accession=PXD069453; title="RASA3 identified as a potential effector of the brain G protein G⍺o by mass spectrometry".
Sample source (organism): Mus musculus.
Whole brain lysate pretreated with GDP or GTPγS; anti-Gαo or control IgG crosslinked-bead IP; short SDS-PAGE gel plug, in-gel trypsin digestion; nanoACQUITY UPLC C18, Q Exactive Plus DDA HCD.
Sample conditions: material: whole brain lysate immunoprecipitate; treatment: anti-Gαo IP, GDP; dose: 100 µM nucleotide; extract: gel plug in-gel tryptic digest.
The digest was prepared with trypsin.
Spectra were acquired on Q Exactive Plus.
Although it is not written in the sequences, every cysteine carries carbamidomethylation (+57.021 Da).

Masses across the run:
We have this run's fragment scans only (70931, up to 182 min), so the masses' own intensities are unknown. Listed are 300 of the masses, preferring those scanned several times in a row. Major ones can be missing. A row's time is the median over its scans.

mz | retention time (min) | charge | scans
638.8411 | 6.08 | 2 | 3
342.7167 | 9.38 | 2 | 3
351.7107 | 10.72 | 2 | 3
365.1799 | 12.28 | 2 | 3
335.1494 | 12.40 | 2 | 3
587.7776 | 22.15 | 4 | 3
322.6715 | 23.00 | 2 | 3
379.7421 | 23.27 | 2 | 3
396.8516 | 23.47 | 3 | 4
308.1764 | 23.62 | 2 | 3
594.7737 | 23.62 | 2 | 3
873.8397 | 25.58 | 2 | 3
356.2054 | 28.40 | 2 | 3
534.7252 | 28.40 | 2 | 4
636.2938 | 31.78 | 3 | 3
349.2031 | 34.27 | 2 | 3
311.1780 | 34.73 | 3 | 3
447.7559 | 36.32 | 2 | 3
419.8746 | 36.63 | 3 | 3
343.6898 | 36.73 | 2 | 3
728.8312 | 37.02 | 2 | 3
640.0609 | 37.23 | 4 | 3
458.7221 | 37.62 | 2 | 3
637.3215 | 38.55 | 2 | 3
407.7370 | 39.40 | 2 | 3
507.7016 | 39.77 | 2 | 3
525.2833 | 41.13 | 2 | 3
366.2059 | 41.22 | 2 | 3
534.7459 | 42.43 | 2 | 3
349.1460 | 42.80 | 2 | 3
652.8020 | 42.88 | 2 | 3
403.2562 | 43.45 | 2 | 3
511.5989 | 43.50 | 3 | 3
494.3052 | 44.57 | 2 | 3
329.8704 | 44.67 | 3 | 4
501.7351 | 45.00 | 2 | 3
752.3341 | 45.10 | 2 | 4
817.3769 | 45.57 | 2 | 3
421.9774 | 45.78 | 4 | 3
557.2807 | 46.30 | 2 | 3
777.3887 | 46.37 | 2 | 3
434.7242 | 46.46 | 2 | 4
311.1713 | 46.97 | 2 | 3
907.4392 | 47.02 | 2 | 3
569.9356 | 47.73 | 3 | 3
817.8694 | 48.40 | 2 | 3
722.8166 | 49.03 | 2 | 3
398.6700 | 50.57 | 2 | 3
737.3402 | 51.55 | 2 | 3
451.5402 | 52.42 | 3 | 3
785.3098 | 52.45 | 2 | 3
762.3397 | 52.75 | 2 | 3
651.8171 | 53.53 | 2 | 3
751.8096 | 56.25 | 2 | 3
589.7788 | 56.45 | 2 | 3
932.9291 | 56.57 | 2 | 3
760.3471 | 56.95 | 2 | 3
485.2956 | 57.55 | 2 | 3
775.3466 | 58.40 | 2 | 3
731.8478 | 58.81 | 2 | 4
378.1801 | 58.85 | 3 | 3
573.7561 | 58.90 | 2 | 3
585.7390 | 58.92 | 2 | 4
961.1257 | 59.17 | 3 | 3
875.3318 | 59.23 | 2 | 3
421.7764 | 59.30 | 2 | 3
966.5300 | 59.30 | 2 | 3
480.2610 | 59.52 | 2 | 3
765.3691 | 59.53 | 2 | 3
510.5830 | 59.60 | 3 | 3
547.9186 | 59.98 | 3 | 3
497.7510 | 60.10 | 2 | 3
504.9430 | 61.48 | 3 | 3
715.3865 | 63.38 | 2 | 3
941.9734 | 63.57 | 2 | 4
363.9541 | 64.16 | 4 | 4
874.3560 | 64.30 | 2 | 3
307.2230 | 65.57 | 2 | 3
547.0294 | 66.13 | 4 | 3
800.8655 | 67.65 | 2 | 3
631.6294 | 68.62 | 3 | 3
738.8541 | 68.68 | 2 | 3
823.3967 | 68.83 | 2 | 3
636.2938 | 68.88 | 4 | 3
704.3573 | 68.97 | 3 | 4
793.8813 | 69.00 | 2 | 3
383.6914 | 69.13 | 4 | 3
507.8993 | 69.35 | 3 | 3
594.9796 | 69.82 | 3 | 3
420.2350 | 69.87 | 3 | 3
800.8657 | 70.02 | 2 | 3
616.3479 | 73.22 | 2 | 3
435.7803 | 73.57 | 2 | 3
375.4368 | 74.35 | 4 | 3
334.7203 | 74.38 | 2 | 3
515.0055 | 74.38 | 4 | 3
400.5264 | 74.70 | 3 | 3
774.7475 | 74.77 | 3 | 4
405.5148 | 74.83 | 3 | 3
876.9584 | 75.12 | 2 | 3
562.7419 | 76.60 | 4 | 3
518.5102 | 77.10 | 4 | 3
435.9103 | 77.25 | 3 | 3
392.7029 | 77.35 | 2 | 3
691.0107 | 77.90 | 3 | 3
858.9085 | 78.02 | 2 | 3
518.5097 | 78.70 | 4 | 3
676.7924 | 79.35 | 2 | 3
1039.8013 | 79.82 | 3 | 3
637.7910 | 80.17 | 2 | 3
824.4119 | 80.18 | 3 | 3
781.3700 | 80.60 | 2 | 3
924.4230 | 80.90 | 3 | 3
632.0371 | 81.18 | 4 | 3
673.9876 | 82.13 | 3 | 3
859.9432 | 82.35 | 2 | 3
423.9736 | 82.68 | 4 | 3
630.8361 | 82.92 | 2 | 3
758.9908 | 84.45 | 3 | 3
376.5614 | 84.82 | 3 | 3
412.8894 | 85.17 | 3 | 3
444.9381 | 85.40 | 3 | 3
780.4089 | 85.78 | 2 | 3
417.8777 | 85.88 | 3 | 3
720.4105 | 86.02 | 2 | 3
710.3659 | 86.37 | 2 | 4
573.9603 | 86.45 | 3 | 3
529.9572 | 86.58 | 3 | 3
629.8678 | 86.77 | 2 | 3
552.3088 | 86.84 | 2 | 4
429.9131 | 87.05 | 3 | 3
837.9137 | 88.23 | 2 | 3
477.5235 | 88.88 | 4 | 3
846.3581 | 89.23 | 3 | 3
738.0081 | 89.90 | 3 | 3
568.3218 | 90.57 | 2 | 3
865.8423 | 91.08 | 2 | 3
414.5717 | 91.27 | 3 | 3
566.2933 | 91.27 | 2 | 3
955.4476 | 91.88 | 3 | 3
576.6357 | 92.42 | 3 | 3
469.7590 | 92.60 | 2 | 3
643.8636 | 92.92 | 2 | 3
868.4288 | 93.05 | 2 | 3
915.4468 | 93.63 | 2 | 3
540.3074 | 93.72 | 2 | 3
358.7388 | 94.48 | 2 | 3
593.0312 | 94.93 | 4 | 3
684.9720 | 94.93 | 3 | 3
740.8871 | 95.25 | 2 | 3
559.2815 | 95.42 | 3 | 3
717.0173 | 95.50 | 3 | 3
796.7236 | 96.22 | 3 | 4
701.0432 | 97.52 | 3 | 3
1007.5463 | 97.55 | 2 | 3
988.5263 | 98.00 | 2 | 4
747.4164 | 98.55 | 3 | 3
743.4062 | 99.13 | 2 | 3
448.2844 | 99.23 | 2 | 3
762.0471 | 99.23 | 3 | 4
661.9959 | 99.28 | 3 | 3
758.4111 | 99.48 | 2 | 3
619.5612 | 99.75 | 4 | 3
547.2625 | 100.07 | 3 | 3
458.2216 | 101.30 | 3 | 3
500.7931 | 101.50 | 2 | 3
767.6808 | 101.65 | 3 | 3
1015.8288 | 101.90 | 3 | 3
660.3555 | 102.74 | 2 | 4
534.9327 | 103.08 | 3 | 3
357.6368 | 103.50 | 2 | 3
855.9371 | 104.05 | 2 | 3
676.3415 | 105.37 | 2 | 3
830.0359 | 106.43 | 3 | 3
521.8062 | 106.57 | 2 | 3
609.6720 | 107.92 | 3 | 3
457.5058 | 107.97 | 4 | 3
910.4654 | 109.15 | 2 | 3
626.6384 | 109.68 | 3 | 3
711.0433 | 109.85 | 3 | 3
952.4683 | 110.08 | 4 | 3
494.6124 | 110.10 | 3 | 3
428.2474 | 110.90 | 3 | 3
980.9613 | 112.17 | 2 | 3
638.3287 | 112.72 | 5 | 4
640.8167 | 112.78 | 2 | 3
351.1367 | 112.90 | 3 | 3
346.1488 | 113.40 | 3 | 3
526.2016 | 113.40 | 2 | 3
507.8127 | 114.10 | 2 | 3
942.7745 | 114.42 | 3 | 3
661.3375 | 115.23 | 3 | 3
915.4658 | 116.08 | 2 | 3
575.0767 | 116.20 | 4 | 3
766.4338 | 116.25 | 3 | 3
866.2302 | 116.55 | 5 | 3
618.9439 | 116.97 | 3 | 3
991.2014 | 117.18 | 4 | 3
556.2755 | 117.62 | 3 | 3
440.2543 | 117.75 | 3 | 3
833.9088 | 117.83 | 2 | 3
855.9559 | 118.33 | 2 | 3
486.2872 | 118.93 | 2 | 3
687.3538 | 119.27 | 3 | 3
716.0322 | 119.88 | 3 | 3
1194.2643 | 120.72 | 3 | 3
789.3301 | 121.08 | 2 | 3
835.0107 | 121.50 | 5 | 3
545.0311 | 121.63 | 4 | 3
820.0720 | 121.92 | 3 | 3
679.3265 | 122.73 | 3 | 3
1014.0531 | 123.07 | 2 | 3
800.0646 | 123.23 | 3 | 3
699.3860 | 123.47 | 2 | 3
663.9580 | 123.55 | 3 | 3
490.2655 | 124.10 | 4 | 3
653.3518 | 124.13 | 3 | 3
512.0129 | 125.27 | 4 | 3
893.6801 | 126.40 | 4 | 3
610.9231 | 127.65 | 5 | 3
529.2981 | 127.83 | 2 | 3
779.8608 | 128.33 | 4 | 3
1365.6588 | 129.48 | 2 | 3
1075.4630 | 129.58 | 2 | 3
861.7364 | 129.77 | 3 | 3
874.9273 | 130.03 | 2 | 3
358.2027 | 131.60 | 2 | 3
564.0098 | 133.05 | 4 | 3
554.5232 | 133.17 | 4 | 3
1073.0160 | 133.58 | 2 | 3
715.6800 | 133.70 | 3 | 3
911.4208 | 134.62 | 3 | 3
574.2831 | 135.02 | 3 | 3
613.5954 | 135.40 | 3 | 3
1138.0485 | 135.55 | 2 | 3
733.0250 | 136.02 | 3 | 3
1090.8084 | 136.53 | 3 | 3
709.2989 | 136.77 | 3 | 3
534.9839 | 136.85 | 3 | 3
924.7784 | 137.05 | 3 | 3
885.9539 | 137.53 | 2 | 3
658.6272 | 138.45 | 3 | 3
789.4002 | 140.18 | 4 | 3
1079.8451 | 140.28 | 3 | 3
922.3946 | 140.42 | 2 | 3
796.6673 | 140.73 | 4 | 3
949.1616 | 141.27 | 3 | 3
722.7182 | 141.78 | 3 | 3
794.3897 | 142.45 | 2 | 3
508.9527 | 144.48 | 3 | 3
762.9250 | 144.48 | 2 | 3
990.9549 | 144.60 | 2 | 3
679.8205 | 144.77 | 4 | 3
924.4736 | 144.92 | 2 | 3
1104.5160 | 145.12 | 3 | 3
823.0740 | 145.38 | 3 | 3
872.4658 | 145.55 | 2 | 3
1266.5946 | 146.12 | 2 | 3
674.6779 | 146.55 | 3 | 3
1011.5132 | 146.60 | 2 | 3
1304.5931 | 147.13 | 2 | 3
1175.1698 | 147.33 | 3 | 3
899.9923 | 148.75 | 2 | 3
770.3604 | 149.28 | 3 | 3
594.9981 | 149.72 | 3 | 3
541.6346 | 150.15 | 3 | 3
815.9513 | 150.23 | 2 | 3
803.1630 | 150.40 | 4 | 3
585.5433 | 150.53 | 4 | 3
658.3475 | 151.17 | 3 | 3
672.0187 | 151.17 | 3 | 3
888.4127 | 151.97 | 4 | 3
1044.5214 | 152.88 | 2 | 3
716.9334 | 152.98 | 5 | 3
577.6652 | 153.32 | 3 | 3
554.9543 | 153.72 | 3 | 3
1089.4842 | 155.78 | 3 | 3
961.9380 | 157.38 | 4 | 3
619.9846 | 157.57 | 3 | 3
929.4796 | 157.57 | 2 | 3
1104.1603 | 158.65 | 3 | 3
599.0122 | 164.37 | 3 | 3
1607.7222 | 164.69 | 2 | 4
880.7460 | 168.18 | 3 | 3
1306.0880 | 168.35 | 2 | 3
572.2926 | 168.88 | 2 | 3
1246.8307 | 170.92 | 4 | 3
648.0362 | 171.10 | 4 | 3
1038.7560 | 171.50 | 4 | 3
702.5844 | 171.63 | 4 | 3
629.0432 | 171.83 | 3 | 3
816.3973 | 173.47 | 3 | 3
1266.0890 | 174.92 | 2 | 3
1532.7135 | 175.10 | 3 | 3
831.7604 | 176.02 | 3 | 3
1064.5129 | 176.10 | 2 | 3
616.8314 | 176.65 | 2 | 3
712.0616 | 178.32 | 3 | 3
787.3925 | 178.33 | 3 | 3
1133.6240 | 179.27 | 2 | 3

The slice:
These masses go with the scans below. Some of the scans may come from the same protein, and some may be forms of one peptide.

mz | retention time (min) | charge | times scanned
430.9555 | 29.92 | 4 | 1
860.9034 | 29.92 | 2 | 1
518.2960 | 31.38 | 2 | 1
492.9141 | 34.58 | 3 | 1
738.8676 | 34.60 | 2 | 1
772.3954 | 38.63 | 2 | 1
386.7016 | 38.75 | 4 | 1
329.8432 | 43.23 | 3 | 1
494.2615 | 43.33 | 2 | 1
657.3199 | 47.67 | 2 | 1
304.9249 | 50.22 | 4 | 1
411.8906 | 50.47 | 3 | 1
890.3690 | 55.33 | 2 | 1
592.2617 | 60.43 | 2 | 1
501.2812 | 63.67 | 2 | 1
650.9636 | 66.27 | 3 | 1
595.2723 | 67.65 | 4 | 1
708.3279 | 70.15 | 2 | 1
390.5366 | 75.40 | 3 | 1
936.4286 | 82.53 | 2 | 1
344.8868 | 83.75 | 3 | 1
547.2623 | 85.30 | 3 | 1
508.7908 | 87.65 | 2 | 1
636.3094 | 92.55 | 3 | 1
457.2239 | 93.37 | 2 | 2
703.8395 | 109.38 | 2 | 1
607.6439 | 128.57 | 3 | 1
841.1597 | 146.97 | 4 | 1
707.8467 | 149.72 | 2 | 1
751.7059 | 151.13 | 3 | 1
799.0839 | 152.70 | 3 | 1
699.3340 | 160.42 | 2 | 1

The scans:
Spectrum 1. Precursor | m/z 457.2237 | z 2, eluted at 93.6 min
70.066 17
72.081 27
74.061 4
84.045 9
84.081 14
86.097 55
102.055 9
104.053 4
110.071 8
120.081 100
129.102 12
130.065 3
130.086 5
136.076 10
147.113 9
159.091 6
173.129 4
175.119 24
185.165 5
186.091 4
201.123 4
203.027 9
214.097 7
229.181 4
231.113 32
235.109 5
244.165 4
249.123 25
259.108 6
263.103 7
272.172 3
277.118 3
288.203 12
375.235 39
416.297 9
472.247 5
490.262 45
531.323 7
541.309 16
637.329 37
Sequences that fit:
1. EFFDSIR, confident, 99%
Matched peaks: imm E-H2O = 84.045; imm L/I = 86.097; a(1) = 102.055; imm F = 120.081; int. SI-CO = 173.129; y(1) = 175.119; int. SI = 201.123; int. FD-CO = 235.109; a(2) = 249.123; b(2)-H2O = 259.108; int. FD = 263.103; b(2) = 277.118; y(2) = 288.203; y(3) = 375.235; y(4)-H2O = 472.247; y(4) = 490.262; y(5) = 637.329

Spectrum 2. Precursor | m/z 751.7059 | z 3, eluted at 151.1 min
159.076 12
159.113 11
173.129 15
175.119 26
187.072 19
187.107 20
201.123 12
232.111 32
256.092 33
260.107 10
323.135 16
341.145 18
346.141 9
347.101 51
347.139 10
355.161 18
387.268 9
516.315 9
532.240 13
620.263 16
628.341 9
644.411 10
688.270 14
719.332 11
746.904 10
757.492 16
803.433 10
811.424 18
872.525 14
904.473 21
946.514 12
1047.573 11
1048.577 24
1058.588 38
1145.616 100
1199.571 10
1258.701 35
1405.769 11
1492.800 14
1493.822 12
Sequences that fit:
1. GECVSVESFISGEDIKEIVR, confident, 99%
Matched peaks: a(2) = 159.076; int. VS-CO = 159.113; int. IS-CO = 173.129; y(1) = 175.119; b(2) = 187.072; int. VS = 187.107; int. IS = 201.123; int. CV-CO = 232.111; int. CV = 260.107; b(3) = 347.101; int. CVS = 347.139; y(3) = 387.268; y(4) = 516.315; y(5) = 644.411; y(13)²⁺ = 746.904; y(6) = 757.492; y(14)²⁺ = 811.424; y(7) = 872.525; y(16)²⁺ = 904.473; y(9) = 1058.588; y(10) = 1145.616; y(11) = 1258.701; y(12) = 1405.769; y(13) = 1492.800

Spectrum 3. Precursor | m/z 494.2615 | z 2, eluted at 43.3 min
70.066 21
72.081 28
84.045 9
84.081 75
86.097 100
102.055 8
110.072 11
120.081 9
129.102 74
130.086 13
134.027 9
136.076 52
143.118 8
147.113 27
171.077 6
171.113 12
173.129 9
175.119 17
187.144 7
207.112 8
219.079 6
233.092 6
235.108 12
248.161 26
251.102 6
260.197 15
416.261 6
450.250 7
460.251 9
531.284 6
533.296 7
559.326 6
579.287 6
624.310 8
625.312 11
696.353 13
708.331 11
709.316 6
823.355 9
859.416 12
Sequences that fit:
1. KYYGLDTK, confident, 99%
Matched peaks: imm K-NH3 = 84.081; imm L/I = 86.097; y(1)-H2O = 129.102; y(1)-NH3 = 130.086; imm Y = 136.076; y(1) = 147.113; y(2) = 248.161; y(5) = 533.296; y(6) = 696.353; y(7) = 859.416

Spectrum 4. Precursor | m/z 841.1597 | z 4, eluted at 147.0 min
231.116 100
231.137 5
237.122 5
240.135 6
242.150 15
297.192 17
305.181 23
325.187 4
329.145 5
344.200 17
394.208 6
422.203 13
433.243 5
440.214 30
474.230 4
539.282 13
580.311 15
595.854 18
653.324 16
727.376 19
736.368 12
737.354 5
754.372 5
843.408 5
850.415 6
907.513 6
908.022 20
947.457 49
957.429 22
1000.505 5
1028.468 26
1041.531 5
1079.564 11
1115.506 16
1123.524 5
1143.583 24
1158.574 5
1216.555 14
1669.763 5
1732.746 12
Sequences that fit:
1. MVIPGGIDVNTYLQKPSQGM(+15.99)TSADDFFQGTK, probable, 90%
Matched peaks: b(2) = 231.116; y(2)-NH3 = 231.137; int. LQ = 242.150; y(3) = 305.181; int. IPGG = 325.187; int. DVN = 329.145; b(3) = 344.200; y(4) = 433.243; int. PGGID = 440.214; int. PGGIDV = 539.282; y(5) = 580.311; y(6) = 727.376; y(8) = 957.429; y(9) = 1028.468; b(11)-H2O = 1079.564; y(10) = 1115.506; b(22)-H2O²⁺ = 1158.574; y(11) = 1216.555; y(16) = 1732.746

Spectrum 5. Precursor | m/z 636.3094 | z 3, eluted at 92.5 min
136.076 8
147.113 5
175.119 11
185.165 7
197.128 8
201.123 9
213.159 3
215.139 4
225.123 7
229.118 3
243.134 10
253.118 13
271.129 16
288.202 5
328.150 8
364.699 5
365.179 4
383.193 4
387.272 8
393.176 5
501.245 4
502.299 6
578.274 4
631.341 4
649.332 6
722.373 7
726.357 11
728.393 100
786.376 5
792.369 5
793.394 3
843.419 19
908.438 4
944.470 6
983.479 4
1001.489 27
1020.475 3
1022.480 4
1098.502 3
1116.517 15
Sequences that fit:
1. RYTVEHVDLGAYYYR via the M+2 peak, likely, 80%
Matched peaks: imm Y = 136.076; y(1) = 175.119; y(3) = 501.245; b(5) = 649.332; y(6) = 792.369; y(13)²⁺ = 793.394; y(8) = 1020.475

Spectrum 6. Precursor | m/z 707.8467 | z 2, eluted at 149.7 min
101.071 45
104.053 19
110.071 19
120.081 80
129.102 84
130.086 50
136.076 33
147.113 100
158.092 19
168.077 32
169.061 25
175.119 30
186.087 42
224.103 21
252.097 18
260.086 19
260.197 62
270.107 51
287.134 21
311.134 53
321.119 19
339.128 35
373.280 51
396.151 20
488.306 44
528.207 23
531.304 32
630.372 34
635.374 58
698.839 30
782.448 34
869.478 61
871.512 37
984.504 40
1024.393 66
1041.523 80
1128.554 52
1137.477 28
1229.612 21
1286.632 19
Sequences that fit:
1. QGTSGDSFFDLLK, confident, 99%
Matched peaks: a(1) = 101.071; imm F = 120.081; y(1)-H2O = 129.102; y(1)-NH3 = 130.086; y(1) = 147.113; a(2) = 158.092; b(2)-H2O = 168.077; b(2)-NH3 = 169.061; b(2) = 186.087; int. SGD = 260.086; y(2) = 260.197; b(3)-NH3 = 270.107; b(3) = 287.134; y(3) = 373.280; y(4) = 488.306; b(6)-H2O = 528.207; y(5) = 635.374; prec-H2O²⁺ = 698.839; y(6) = 782.448; y(7) = 869.478; y(8) = 984.504; b(10)-H2O = 1024.393; y(9) = 1041.523; y(10) = 1128.554; b(11)-H2O = 1137.477; y(11) = 1229.612; y(12) = 1286.632

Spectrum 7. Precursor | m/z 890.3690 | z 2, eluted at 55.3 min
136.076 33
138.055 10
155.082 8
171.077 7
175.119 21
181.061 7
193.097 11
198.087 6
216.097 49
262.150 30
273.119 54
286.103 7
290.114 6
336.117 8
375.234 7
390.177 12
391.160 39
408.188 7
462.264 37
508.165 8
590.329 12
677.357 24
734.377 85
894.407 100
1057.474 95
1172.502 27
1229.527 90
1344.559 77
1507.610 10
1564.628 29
Sequences that fit:
1. TNGYDGDYCGSQSLSR, confident, 99%
Matched peaks: imm Y = 136.076; y(1) = 175.119; b(2)-H2O = 198.087; b(2) = 216.097; y(2) = 262.150; b(3) = 273.119; int. GYD = 336.117; y(3) = 375.234; y(4) = 462.264; y(5) = 590.329; y(6) = 677.357; y(7) = 734.377; y(8) = 894.407; y(9) = 1057.474; y(10) = 1172.502; y(11) = 1229.527; y(12) = 1344.559; y(13) = 1507.610; y(14) = 1564.628

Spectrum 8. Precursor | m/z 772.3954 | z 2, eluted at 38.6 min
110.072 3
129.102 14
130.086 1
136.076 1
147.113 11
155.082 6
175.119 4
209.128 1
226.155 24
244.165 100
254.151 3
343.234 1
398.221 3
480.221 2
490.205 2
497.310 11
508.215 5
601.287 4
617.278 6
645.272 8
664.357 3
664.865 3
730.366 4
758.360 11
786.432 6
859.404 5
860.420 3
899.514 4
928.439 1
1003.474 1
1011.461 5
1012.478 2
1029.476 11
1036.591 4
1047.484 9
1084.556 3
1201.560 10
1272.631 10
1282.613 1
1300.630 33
Sequences that fit:
1. SEGPHHITSTPGVPK, confident, 99%
Matched peaks: imm H = 110.072; y(1)-H2O = 129.102; y(1)-NH3 = 130.086; y(1) = 147.113; int. GP = 155.082; y(2)-H2O = 226.155; y(2) = 244.165; int. PGV = 254.151; y(3) = 343.234; a(5) = 480.221; b(5)-H2O = 490.205; y(5) = 497.310; b(5) = 508.215; b(12)²⁺ = 601.287; a(6) = 617.278; b(6) = 645.272; y(13)²⁺ = 664.357; y(13)²⁺+i = 664.865; a(7) = 730.366; b(7) = 758.360; y(8) = 786.432; b(8) = 859.404; y(9) = 899.514; b(9)-H2O = 928.439; b(10)-H2O = 1029.476; y(10) = 1036.591; b(10) = 1047.484; b(12) = 1201.560; a(13) = 1272.631; b(13)-H2O = 1282.613; b(13) = 1300.630

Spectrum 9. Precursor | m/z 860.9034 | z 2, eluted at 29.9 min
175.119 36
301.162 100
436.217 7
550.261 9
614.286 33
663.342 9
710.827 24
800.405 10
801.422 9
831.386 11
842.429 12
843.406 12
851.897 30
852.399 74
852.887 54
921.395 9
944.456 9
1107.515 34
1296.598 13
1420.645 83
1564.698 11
Sequences that fit:
1. SGRPSEYGSHLNSSSR, confident, 99%
Matched peaks: y(1) = 175.119; b(3) = 301.162; y(4) = 436.217; y(5) = 550.261; b(6) = 614.286; y(6) = 663.342; y(13)²⁺ = 710.827; y(7) = 800.405; prec-H2O²⁺ = 851.897; prec-NH3²⁺ = 852.399; b(9) = 921.395; y(9) = 944.456; y(10) = 1107.515; y(13) = 1420.645

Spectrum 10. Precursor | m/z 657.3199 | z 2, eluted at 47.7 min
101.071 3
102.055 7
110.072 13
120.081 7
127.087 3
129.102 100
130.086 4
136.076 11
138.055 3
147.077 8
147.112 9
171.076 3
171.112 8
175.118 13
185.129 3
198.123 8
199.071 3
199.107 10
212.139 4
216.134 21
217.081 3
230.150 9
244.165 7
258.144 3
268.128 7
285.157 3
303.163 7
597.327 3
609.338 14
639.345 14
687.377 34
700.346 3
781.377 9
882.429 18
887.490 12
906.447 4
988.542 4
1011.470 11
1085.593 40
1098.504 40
Sequences that fit:
1. SKSETGDSSIFR, confident, 99%
Matched peaks: imm E = 102.055; imm F = 120.081; y(1) = 175.118; b(2)-H2O = 198.123; b(2)-NH3 = 199.107; b(2) = 216.134; b(3)-H2O = 285.157; b(3) = 303.163; y(5) = 609.338; y(7) = 781.377; y(8) = 882.429; y(9) = 1011.470; y(10) = 1098.504
Probable co-eluting peptide: TKPTSLPISQSR/2 at m/z 657.87, with b(2) = 230.150; y(6) = 687.377; y(8) = 887.490; y(9) = 988.542; y(10) = 1085.593

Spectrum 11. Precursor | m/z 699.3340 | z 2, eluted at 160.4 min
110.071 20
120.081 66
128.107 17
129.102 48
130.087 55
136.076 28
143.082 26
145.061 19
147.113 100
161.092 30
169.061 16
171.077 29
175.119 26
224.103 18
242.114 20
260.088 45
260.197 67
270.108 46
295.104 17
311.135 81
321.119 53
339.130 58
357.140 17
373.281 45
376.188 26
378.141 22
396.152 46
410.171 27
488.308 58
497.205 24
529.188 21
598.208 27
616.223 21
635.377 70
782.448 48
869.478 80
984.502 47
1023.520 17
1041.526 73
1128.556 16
Compared with scan 6, the neutral mass is about 17.03 Da lighter. Shared peaks include scan 6's y(3), y(4), y(5), y(6), y(7), y(8), y(9) and y(10). Moved by the same mass: scan 6's b(2) to 169.061, b(3) to 270.108.
Sequences that fit:
1. (-17.03)-QGTSGDSFFDLLK, confident, 99%
Matched peaks: imm F = 120.081; y(1)-H2O = 129.102; y(1)-NH3 = 130.087; int. SG = 145.061; y(1) = 147.113; b(2) = 169.061; a(3) = 242.114; int. SGD = 260.088; y(2) = 260.197; b(3) = 270.108; b(4)-H2O = 339.130; b(4) = 357.140; y(3) = 373.281; int. FDL = 376.188; b(5)-H2O = 396.152; int. FFD = 410.171; y(4) = 488.308; int. DSFF = 497.205; b(6) = 529.188; b(7)-H2O = 598.208; b(7) = 616.223; y(5) = 635.377; y(6) = 782.448; y(7) = 869.478; y(8) = 984.502; y(9)-H2O = 1023.520; y(9) = 1041.526; y(10) = 1128.556

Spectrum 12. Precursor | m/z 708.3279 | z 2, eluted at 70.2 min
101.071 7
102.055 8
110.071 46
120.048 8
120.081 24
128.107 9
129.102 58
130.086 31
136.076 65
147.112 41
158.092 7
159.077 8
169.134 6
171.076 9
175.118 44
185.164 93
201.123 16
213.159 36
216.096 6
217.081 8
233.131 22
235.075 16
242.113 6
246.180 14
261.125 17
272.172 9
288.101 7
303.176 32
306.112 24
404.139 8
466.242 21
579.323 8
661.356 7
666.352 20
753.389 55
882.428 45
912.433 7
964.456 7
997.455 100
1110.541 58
Sequences that fit:
1. ASM(+15.99)LDESSLYGAR, confident, 99%
Matched peaks: imm E = 102.055; imm Y = 136.076; y(1)-NH3 = 158.092; b(2) = 159.077; y(1) = 175.118; int. SL = 201.123; int. ES = 217.081; int. M(+15.99)L-CO = 233.131; int. SM(+15.99) = 235.075; b(3)-CH4SO = 242.113; int. M(+15.99)L = 261.125; b(3)-H2O = 288.101; y(3) = 303.176; b(3) = 306.112; y(4) = 466.242; y(5) = 579.323; y(6) = 666.352; y(7) = 753.389; y(8) = 882.428; y(9) = 997.455; y(10) = 1110.541

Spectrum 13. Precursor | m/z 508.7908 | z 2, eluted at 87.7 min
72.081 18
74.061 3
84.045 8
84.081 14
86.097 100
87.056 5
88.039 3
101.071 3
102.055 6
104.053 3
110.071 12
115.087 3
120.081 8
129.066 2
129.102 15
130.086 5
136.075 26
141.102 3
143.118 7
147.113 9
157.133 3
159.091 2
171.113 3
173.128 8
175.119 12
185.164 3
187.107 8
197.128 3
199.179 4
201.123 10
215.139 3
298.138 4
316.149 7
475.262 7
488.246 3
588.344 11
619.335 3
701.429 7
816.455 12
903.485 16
Sequences that fit:
1. ISDILNSVR, confident, 98%
Matched peaks: imm V = 72.081; imm L/I = 86.097; imm N = 87.056; imm D = 88.039; a(2) = 173.128; y(1) = 175.119; int. SV = 187.107; b(2) = 201.123; b(3)-H2O = 298.138; b(3) = 316.149; y(4) = 475.262; y(5) = 588.344; y(6) = 701.429; y(7) = 816.455; y(8) = 903.485

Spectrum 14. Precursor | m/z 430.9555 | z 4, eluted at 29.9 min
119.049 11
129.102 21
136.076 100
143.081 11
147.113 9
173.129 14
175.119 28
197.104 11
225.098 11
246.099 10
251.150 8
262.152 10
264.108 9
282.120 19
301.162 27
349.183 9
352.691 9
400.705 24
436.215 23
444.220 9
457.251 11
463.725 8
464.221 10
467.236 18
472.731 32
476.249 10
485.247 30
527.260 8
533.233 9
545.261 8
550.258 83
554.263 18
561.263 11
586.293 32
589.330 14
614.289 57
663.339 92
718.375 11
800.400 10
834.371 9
The same neutral mass as scan 9, in a different charge state and at about the same time. Recurring here: scan 9's b(3), b(6), y(1), y(4), y(5), y(6) and y(7).
Sequences that fit:
1. SGRPSEYGSHLNSSSR, confident, 99%
Matched peaks: imm Y = 136.076; y(1) = 175.119; int. SH-CO = 197.104; int. SH = 225.098; int. HL = 251.150; y(2) = 262.152; int. GSH-H2O = 264.108; int. GSH = 282.120; b(3) = 301.162; y(3) = 349.183; y(7)²⁺ = 400.705; y(4) = 436.215; y(8)²⁺ = 444.220; a(5) = 457.251; y(9)-H2O²⁺ = 463.725; y(9)-NH3²⁺ = 464.221; b(5)-H2O = 467.236; y(9)²⁺ = 472.731; b(5) = 485.247; y(5)-NH3 = 533.233; y(15)³⁺ = 545.261; y(5) = 550.258; y(10)²⁺ = 554.263; a(6) = 586.293; b(6) = 614.289; y(6) = 663.339; y(7) = 800.400; b(8) = 834.371

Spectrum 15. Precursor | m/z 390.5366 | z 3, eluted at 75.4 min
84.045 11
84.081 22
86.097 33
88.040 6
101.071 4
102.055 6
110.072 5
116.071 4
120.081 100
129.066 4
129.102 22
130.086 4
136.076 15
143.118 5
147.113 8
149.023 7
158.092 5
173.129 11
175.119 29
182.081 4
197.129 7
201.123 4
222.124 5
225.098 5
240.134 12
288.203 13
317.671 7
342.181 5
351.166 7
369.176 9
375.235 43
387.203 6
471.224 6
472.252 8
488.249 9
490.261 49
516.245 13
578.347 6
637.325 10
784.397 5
Compared with scan 1, this peptide measures about 256.16 Da heavier. Shared peaks include that scan's y(1), y(2), y(3), y(4) and y(5).
Sequences that fit:
1. QKEFFDSIR, confident, 99%
Matched peaks: imm E-H2O = 84.045; imm K-NH3 = 84.081; imm L/I = 86.097; imm D = 88.040; a(1) = 101.071; imm E = 102.055; b(2)-H2O²⁺ = 120.081; y(1)-NH3 = 158.092; int. SI-CO = 173.129; y(1) = 175.119; int. SI = 201.123; b(2)-NH3 = 240.134; y(2) = 288.203; b(3)-NH3 = 369.176; y(3) = 375.235; y(4)-H2O = 472.252; y(4) = 490.261; b(4)-NH3 = 516.245; y(5) = 637.325; y(6) = 784.397

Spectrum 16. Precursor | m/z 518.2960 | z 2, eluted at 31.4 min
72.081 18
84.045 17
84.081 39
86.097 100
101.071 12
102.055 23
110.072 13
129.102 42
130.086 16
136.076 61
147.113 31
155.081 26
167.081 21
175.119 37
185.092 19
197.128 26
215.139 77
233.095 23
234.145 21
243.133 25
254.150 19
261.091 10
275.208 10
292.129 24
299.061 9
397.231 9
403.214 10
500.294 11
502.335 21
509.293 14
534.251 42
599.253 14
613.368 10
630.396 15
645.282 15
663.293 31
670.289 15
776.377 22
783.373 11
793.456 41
Sequences that fit:
1. EIYQVQKK, confident, 99%
Matched peaks: imm V = 72.081; imm E-H2O = 84.045; imm K-NH3 = 84.081; imm L/I = 86.097; imm Q = 101.071; a(1) = 102.055; y(1)-H2O = 129.102; y(1)-NH3 = 130.086; imm Y = 136.076; y(1) = 147.113; a(2) = 215.139; b(2) = 243.133; y(2) = 275.208; int. YQ = 292.129; y(6)²⁺ = 397.231; y(4) = 502.335; prec-H2O²⁺ = 509.293; b(4) = 534.251; y(5)-NH3 = 613.368; y(5) = 630.396; y(6) = 793.456

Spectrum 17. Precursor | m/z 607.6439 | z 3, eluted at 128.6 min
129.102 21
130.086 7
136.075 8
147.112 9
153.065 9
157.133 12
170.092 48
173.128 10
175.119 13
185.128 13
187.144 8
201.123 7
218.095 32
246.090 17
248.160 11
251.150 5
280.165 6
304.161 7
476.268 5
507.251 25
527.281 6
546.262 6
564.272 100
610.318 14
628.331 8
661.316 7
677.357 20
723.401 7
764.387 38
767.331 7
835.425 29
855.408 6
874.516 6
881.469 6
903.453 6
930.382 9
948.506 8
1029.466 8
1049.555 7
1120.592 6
Sequences that fit:
1. NMPSLSAATLASLGGTSSR, confident, 99%
Matched peaks: int. LA-CO = 157.133; int. SL-CO = 173.128; y(1) = 175.119; int. LA = 185.128; int. SL = 201.123; a(2) = 218.095; b(2) = 246.090; y(5) = 507.251; int. PSLSAA = 527.281; y(6)-H2O = 546.262; y(6) = 564.272; y(7) = 677.357; y(8) = 764.387; y(9) = 835.425; b(9)-H2O = 855.408; y(10) = 948.506; y(11) = 1049.555; y(12) = 1120.592

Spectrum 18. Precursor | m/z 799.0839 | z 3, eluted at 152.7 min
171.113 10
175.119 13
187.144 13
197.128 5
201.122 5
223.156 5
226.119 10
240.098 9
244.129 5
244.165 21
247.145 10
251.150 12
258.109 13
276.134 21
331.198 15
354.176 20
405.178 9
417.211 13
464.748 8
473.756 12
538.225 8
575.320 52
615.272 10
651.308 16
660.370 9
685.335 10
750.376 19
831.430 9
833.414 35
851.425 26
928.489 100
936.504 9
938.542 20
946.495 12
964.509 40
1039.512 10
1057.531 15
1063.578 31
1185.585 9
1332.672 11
Sequences that fit:
1. HIGN(+0.98)DIVTIVFQEPGAQPFSPK, probable, 95%
Matched peaks: int. IG = 171.113; int. VT = 201.122; a(2) = 223.156; int. QP = 226.119; int. QE-H2O = 240.098; y(2) = 244.165; int. VF = 247.145; b(2) = 251.150; int. QE = 258.109; int. FQ = 276.134; y(3) = 331.198; int. PGAQ = 354.176; int. FQE = 405.178; b(8)-H2O²⁺ = 417.211; y(9)²⁺ = 464.748; b(9)-H2O²⁺ = 473.756; b(5) = 538.225; y(5) = 575.320; b(6) = 651.308; b(7) = 750.376; y(8) = 831.430; b(8)-H2O = 833.414; b(8) = 851.425; y(9) = 928.489; b(9)-H2O = 946.495; b(9) = 964.509; y(10)-H2O = 1039.512; y(10) = 1057.531; b(10) = 1063.578; y(11) = 1185.585

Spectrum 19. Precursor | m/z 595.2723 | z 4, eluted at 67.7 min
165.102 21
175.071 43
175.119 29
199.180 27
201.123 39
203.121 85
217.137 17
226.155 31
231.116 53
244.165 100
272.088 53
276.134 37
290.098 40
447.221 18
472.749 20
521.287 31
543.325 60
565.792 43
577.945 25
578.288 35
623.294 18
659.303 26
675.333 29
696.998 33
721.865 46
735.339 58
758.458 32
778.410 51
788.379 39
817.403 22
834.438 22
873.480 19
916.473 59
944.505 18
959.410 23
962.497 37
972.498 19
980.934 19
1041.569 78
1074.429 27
Sequences that fit:
1. SSDLEDNRSEDSVRPWTCPK, probable, 90%
Matched peaks: b(2) = 175.071; y(2)-H2O = 226.155; y(2) = 244.165; b(3)-H2O = 272.088; b(3) = 290.098; y(9)²⁺ = 565.792; y(14)³⁺ = 577.945; y(16)³⁺ = 659.303; y(17)³⁺ = 696.998; y(18)³⁺ = 735.339; y(6) = 788.379

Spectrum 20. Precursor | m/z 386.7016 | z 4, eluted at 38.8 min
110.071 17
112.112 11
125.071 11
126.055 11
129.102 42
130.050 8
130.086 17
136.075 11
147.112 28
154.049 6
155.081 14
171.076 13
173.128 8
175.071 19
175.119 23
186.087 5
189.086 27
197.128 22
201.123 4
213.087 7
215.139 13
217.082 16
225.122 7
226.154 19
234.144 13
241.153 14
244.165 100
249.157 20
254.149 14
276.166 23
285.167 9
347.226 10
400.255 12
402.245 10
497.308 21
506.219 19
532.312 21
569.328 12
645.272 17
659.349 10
The same neutral mass as scan 8, in a different charge state and at about the same time. The peaks in common include scan 8's b(6), y(1), y(2) and y(5).
Sequences that fit:
1. SEGPHHITSTPGVPK, probable, 90%
Matched peaks: imm H = 110.071; y(1)-H2O = 129.102; y(1)-NH3 = 130.086; y(1) = 147.112; int. GP = 155.081; a(2) = 189.086; int. VP = 197.128; int. IT = 215.139; b(2) = 217.082; y(2)-H2O = 226.154; y(2) = 244.165; y(5)²⁺ = 249.157; int. PGV = 254.149; y(4) = 400.255; y(5) = 497.308; b(6) = 645.272

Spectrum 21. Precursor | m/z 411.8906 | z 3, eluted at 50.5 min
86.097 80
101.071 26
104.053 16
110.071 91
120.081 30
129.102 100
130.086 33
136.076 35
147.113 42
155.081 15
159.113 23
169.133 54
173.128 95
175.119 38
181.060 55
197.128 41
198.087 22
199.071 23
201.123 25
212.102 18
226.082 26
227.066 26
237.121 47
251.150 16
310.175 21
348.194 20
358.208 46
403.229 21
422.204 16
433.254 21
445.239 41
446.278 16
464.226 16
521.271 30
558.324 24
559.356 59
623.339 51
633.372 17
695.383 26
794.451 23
Sequences that fit:
1. QDPVVHLSPNK, confident, 99%
Matched peaks: imm L/I = 86.097; a(1) = 101.071; imm H = 110.071; y(1)-H2O = 129.102; y(1)-NH3 = 130.086; y(1) = 147.113; b(2)-H2O = 226.082; b(2)-NH3 = 227.066; y(6)²⁺ = 348.194; y(3) = 358.208; b(4)-H2O = 422.204; int. PVVH = 433.254; y(4) = 445.239; b(5)-H2O = 521.271; y(5) = 558.324; int. PVVHLS = 633.372; y(6) = 695.383; y(7) = 794.451

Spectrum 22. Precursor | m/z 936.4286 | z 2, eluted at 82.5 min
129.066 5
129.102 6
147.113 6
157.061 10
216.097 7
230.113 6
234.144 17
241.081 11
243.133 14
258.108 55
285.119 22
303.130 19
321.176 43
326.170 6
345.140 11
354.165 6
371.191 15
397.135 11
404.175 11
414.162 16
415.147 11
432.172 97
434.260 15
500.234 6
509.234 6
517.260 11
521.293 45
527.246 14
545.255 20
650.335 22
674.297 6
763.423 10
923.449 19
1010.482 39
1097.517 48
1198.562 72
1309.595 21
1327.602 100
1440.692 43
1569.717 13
Sequences that fit:
1. SSQEIETSSCLESLSSK, confident, 99%
Matched peaks: y(1)-H2O = 129.102; y(1) = 147.113; b(2)-H2O = 157.061; int. SQ = 216.097; int. QE-CO = 230.113; y(2) = 234.144; int. EI = 243.133; int. QE = 258.108; b(3)-H2O = 285.119; b(3) = 303.130; y(3) = 321.176; int. SQE = 345.140; int. QEI = 371.191; a(4) = 404.175; b(4)-H2O = 414.162; b(4)-NH3 = 415.147; b(4) = 432.172; y(4) = 434.260; int. QEIE = 500.234; a(5) = 517.260; y(5) = 521.293; b(5)-H2O = 527.246; b(5) = 545.255; y(6) = 650.335; b(6) = 674.297; y(7) = 763.423; y(8) = 923.449; y(9) = 1010.482; y(10) = 1097.517; y(11) = 1198.562; y(12)-H2O = 1309.595; y(12) = 1327.602; y(13) = 1440.692; y(14) = 1569.717

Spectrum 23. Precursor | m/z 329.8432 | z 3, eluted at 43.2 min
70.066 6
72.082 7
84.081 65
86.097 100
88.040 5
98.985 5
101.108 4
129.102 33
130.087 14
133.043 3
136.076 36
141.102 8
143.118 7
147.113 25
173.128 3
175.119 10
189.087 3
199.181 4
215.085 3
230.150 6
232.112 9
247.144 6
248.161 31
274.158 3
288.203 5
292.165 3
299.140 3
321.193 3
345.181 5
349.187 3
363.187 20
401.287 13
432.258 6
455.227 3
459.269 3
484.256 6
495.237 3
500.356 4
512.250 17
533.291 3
The same neutral mass as scan 3, at another charge and at about the same time. Shared peaks include that scan's y(1), y(2) and y(5).
Sequences that fit:
1. KYYGLDTK, confident, 99%
Matched peaks: imm K-NH3 = 84.081; imm L/I = 86.097; imm D = 88.040; a(1) = 101.108; y(1)-H2O = 129.102; y(1)-NH3 = 130.087; imm Y = 136.076; y(1) = 147.113; y(2)-H2O = 230.150; y(2) = 248.161; b(2)-H2O = 274.158; b(2) = 292.165; y(3)-H2O = 345.181; y(3) = 363.187; b(3) = 455.227; a(4) = 484.256; b(4) = 512.250; y(5) = 533.291

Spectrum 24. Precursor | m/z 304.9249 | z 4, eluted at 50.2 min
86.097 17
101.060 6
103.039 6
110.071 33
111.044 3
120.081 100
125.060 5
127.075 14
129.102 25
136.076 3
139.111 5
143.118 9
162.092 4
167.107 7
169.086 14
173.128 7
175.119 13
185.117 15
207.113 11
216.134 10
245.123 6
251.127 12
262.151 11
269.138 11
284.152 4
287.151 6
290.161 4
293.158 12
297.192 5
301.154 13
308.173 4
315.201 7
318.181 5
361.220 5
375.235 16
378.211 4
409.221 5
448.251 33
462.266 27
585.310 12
Sequences that fit:
1. SKVFGLHSVSR, confident, 99%
Matched peaks: imm L/I = 86.097; imm H = 110.071; imm F = 120.081; y(1) = 175.119; b(2) = 216.134; y(2)-NH3 = 245.123; y(2) = 262.151; y(5)-H2O²⁺ = 284.152; y(5)²⁺ = 293.158; b(3)-H2O = 297.192; int. GLH = 308.173; b(3) = 315.201; int. FGL = 318.181; y(3) = 361.220; y(7)²⁺ = 378.211; y(4) = 448.251; b(4) = 462.266; y(5) = 585.310

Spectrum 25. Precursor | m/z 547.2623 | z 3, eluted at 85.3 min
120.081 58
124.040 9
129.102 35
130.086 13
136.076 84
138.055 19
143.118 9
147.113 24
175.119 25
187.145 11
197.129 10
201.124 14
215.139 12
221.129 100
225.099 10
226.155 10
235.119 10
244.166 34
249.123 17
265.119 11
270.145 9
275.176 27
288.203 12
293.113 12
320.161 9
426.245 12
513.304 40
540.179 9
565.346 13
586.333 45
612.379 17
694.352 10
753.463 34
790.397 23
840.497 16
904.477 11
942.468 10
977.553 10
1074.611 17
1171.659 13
Sequences that fit:
1. GM(+15.99)YDGPVYEVPATPK, probable, 90%
Matched peaks: y(1)-H2O = 129.102; y(1)-NH3 = 130.086; imm Y = 136.076; y(1) = 147.113; y(2)-H2O = 226.155; y(2) = 244.166; int. PAT = 270.145; y(5) = 513.304; b(5) = 540.179; y(6) = 612.379; y(8) = 904.477
Probable co-eluting peptide: TFAM(+15.99)PPHSPSLIAPR/3 at m/z 546.62, with y(1) = 175.119; b(2) = 249.123; b(3) = 320.161; y(7) = 753.463; y(8) = 840.497; y(9) = 977.553; y(10) = 1074.611; y(11) = 1171.659

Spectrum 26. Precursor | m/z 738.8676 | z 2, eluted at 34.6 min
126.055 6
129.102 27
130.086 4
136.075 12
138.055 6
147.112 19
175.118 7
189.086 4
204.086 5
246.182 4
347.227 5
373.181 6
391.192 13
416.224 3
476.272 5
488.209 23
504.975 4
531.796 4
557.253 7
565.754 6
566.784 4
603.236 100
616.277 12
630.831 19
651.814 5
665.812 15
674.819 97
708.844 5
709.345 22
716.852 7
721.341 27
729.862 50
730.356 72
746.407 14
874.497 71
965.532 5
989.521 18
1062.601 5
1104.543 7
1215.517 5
Sequences that fit:
1. SERDDLREETVK, confident, 99%
Matched peaks: y(1)-H2O = 129.102; y(1)-NH3 = 130.086; y(1) = 147.112; a(2) = 189.086; y(2) = 246.182; y(3) = 347.227; b(3) = 373.181; y(4) = 476.272; b(4) = 488.209; b(9)²⁺ = 565.754; b(5) = 603.236; b(10)²⁺ = 616.277; y(10)²⁺ = 630.831; b(11)²⁺ = 665.812; prec-H2O²⁺ = 729.862; prec-NH3²⁺ = 730.356; y(7) = 874.497; y(8) = 989.521; y(9) = 1104.543

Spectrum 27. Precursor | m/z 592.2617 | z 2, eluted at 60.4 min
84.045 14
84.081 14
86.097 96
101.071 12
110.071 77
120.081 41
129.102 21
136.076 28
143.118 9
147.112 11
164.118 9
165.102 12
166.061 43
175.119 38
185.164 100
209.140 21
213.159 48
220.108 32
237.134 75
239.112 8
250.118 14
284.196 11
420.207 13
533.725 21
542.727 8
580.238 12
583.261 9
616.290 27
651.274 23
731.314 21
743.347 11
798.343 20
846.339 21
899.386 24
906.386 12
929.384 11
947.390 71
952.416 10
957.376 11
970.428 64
Sequences that fit:
1. VHTDDFYMR, confident, 99%
Matched peaks: imm H = 110.071; imm F = 120.081; imm Y = 136.076; y(1) = 175.119; a(2) = 209.140; b(2) = 237.134; int. HT = 239.112; y(8)-H2O²⁺ = 533.725; y(8)²⁺ = 542.727; prec-H2O²⁺ = 583.261; y(4) = 616.290; y(5) = 731.314; y(6) = 846.339; y(7)-H2O = 929.384; y(7) = 947.390

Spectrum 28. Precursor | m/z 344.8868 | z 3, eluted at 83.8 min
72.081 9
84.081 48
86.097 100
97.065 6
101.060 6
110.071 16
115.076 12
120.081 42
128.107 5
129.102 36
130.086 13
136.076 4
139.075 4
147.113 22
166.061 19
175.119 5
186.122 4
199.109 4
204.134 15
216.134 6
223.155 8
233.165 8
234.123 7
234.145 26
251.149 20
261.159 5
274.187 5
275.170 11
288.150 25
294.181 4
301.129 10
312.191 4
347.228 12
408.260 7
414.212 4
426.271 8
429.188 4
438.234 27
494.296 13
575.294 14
Sequences that fit:
1. KVPTIFLSK, confident, 99%
Matched peaks: imm V = 72.081; imm K-NH3 = 84.081; imm L/I = 86.097; imm F = 120.081; y(1)-H2O = 129.102; y(1)-NH3 = 130.086; y(1) = 147.113; int. PT = 199.109; y(2)-H2O = 216.134; int. IF-CO = 233.165; y(2) = 234.145; int. IF = 261.159; int. PTI-H2O = 294.181; int. PTI = 312.191; y(3) = 347.228; b(4)-H2O = 408.260; b(4) = 426.271; y(4) = 494.296

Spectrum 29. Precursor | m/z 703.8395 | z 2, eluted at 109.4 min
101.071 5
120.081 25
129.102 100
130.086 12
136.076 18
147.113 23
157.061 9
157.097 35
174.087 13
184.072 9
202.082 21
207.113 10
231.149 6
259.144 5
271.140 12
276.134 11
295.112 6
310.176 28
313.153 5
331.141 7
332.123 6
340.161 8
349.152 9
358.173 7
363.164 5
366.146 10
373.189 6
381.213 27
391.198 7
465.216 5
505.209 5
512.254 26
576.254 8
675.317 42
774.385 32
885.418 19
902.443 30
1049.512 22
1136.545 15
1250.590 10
Sequences that fit:
1. GVNSFQVYMAYK, confident, 99%
Matched peaks: imm Q = 101.071; imm F = 120.081; a(2) = 129.102; y(1)-NH3 = 130.086; imm Y = 136.076; y(1) = 147.113; b(2) = 157.097; int. NS-CO = 174.087; int. NS-H2O = 184.072; int. NS = 202.082; b(3) = 271.140; int. FQ = 276.134; int. YM = 295.112; y(2) = 310.176; int. NSF-H2O = 331.141; b(4)-H2O = 340.161; int. NSF = 349.152; b(4) = 358.173; int. SFQ = 363.164; int. YMA = 366.146; y(3) = 381.213; int. QVY = 391.198; int. VYMA = 465.216; y(4) = 512.254; y(5) = 675.317; y(6) = 774.385; y(7)-NH3 = 885.418; y(7) = 902.443; y(8) = 1049.512; y(9) = 1136.545; y(10) = 1250.590

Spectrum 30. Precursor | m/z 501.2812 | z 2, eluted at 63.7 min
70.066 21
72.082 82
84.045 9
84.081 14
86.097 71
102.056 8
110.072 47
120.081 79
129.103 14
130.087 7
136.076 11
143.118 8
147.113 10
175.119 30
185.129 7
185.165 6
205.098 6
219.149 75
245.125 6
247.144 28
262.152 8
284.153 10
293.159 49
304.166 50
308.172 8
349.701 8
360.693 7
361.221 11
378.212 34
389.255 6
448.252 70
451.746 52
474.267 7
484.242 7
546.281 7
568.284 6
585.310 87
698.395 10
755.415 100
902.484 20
Relative to scan 24, this peptide measures about 215.12 Da lighter. The peaks in common include that scan's y(1), y(2), y(3), y(4), y(5), y(5)²⁺ and y(7)²⁺. Moved by the same mass: scan 24's b(4) to 247.144 (b(2) here).
Sequences that fit:
1. VFGLHSVSR, confident, 99%
Matched peaks: imm V = 72.082; imm L/I = 86.097; imm H = 110.072; imm F = 120.081; y(1) = 175.119; int. FG = 205.098; a(2) = 219.149; y(2)-NH3 = 245.125; b(2) = 247.144; y(2) = 262.152; y(5)-H2O²⁺ = 284.153; y(5)²⁺ = 293.159; b(3) = 304.166; int. GLH = 308.172; y(6)²⁺ = 349.701; y(3) = 361.221; y(7)²⁺ = 378.212; y(4) = 448.252; y(8)²⁺ = 451.746; y(5)-NH3 = 568.284; y(5) = 585.310; y(6) = 698.395; y(7) = 755.415; y(8) = 902.484

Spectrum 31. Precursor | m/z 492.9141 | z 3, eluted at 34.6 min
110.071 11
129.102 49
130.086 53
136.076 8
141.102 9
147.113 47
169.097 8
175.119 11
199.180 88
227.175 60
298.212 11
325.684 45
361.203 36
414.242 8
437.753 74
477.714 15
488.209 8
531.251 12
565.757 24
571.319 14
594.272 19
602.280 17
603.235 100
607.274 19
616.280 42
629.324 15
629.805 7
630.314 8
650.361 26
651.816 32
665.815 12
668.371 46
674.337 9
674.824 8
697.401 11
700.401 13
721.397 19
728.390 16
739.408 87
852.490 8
The same neutral mass as scan 26, in a different charge state and at about the same time. Shared peaks include that scan's b(4), b(5), b(9)²⁺, b(10)²⁺, b(11)²⁺ and y(1).
Sequences that fit:
1. SERDDLREETVK, probable, 90%
Matched peaks: y(1)-H2O = 129.102; y(1)-NH3 = 130.086; y(1) = 147.113; y(7)²⁺ = 437.753; b(4) = 488.209; b(9)²⁺ = 565.757; b(5) = 603.235; b(10)-H2O²⁺ = 607.274; b(10)²⁺ = 616.280; b(11)²⁺ = 665.815

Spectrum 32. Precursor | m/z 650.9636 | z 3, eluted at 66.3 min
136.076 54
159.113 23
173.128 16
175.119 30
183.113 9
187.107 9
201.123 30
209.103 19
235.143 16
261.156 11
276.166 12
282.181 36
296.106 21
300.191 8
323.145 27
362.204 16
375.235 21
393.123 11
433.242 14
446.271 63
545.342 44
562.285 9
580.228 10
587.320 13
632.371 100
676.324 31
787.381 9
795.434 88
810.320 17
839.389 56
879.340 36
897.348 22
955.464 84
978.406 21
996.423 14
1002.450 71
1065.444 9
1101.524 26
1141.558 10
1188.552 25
Sequences that fit:
1. AHNPCTESVCYSVAVTR, confident, 99%
Matched peaks: imm Y = 136.076; int. SV-CO = 159.113; int. VT-CO = 173.128; y(1) = 175.119; int. VT-H2O = 183.113; int. SV = 187.107; int. VT = 201.123; b(2) = 209.103; y(2) = 276.166; b(3) = 323.145; y(3) = 375.235; y(4) = 446.271; y(5) = 545.342; y(10)-H2O²⁺ = 562.285; b(5) = 580.228; y(6) = 632.371; y(7) = 795.434; b(7) = 810.320; b(8)-H2O = 879.340; b(8) = 897.348; y(8) = 955.464; b(9)-H2O = 978.406; b(9) = 996.423; y(10) = 1141.558

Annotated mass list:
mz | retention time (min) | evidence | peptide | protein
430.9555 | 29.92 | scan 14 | SGRPSEYGSHLNSSSR | a variant or close relative of Lrrfip1
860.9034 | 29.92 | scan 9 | SGRPSEYGSHLNSSSR | a variant or close relative of Lrrfip1
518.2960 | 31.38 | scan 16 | EIYQVQKK | Lrrfip1 (or a close relative)
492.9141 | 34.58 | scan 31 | SERDDLREETVK | Lrrfip1 (or a close relative)
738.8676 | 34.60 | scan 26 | SERDDLREETVK | Lrrfip1 (or a close relative)
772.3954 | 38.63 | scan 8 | SEGPHHITSTPGVPK | Sipa1l1
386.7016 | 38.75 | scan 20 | SEGPHHITSTPGVPK | Sipa1l1
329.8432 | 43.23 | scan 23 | KYYGLDTK | Lrrfip1 (or a close relative)
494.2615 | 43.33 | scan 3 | KYYGLDTK | Lrrfip1 (or a close relative)
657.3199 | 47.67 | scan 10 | SKSETGDSSIFR | Sipa1l1
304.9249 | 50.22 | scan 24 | SKVFGLHSVSR | Crmp1
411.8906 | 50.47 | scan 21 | QDPVVHLSPNK | Sipa1l1
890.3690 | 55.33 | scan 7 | TNGYDGDYCGSQSLSR | Lrrfip1 (or a close relative)
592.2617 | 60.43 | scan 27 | VHTDDFYMR | Sipa1l1
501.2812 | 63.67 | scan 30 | VFGLHSVSR | Crmp1
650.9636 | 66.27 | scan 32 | AHNPCTESVCYSVAVTR | Sipa1l1
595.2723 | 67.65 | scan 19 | SSDLEDNRSEDSVRPWTCPK | Sipa1l1
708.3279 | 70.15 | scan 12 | ASM(+15.99)LDESSLYGAR | Lrrfip1 (or a close relative)
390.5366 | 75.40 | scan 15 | QKEFFDSIR | Lrrfip1 (or a close relative)
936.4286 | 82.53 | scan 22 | SSQEIETSSCLESLSSK | Sipa1l1
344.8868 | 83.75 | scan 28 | KVPTIFLSK | Pacs1
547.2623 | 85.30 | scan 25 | GM(+15.99)YDGPVYEVPATPK | Crmp1
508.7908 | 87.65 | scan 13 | ISDILNSVR | Camk2b
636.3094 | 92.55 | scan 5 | RYTVEHVDLGAYYYR via the M+2 peak (uncertain) | Sipa1l1, if the peptide is right
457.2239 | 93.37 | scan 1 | EFFDSIR | Lrrfip1 (or a close relative)
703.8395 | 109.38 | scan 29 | GVNSFQVYMAYK | Crmp1
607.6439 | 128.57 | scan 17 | NMPSLSAATLASLGGTSSR | Lrrfip1 (or a close relative)
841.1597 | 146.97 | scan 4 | MVIPGGIDVNTYLQKPSQGM(+15.99)TSADDFFQGTK | Crmp1
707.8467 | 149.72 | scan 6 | QGTSGDSFFDLLK | Sipa1l1
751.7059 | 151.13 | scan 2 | GECVSVESFISGEDIKEIVR | Sipa1l1
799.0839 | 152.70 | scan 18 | HIGN(+0.98)DIVTIVFQEPGAQPFSPK | Sipa1l1
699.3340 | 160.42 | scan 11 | (-17.03)-QGTSGDSFFDLLK | Sipa1l1

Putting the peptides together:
- Scans 1, 3, 7, 9, 12, 14, 15, 16, 17, 23, 26 and 31: 9 peptides of Isoform 2 of Leucine-rich repeat flightless-interacting protein 1 (Lrrfip1, Q3UZ39-2) or of its close relatives.
- Scans 2, 6, 8, 10, 11, 18, 19, 20, 21, 22, 27 and 32: 10 peptides of Signal-induced proliferation-associated 1-like protein 1 (Sipa1l1, Q8C0T5). These scans cover residues 29-37, 59-73, 96-112, 215-227, 286-297, 310-329, 705-726, 741-757, 921-940 and 1242-1252 of its 1782 residues. Scan 5 may belong here too.
- Scans 4, 24, 25, 29 and 30: 5 peptides of Dihydropyrimidinase-related protein 1 (Crmp1, P97427). These scans cover residues 64-94, 160-171 and 486-511 of its 572 residues.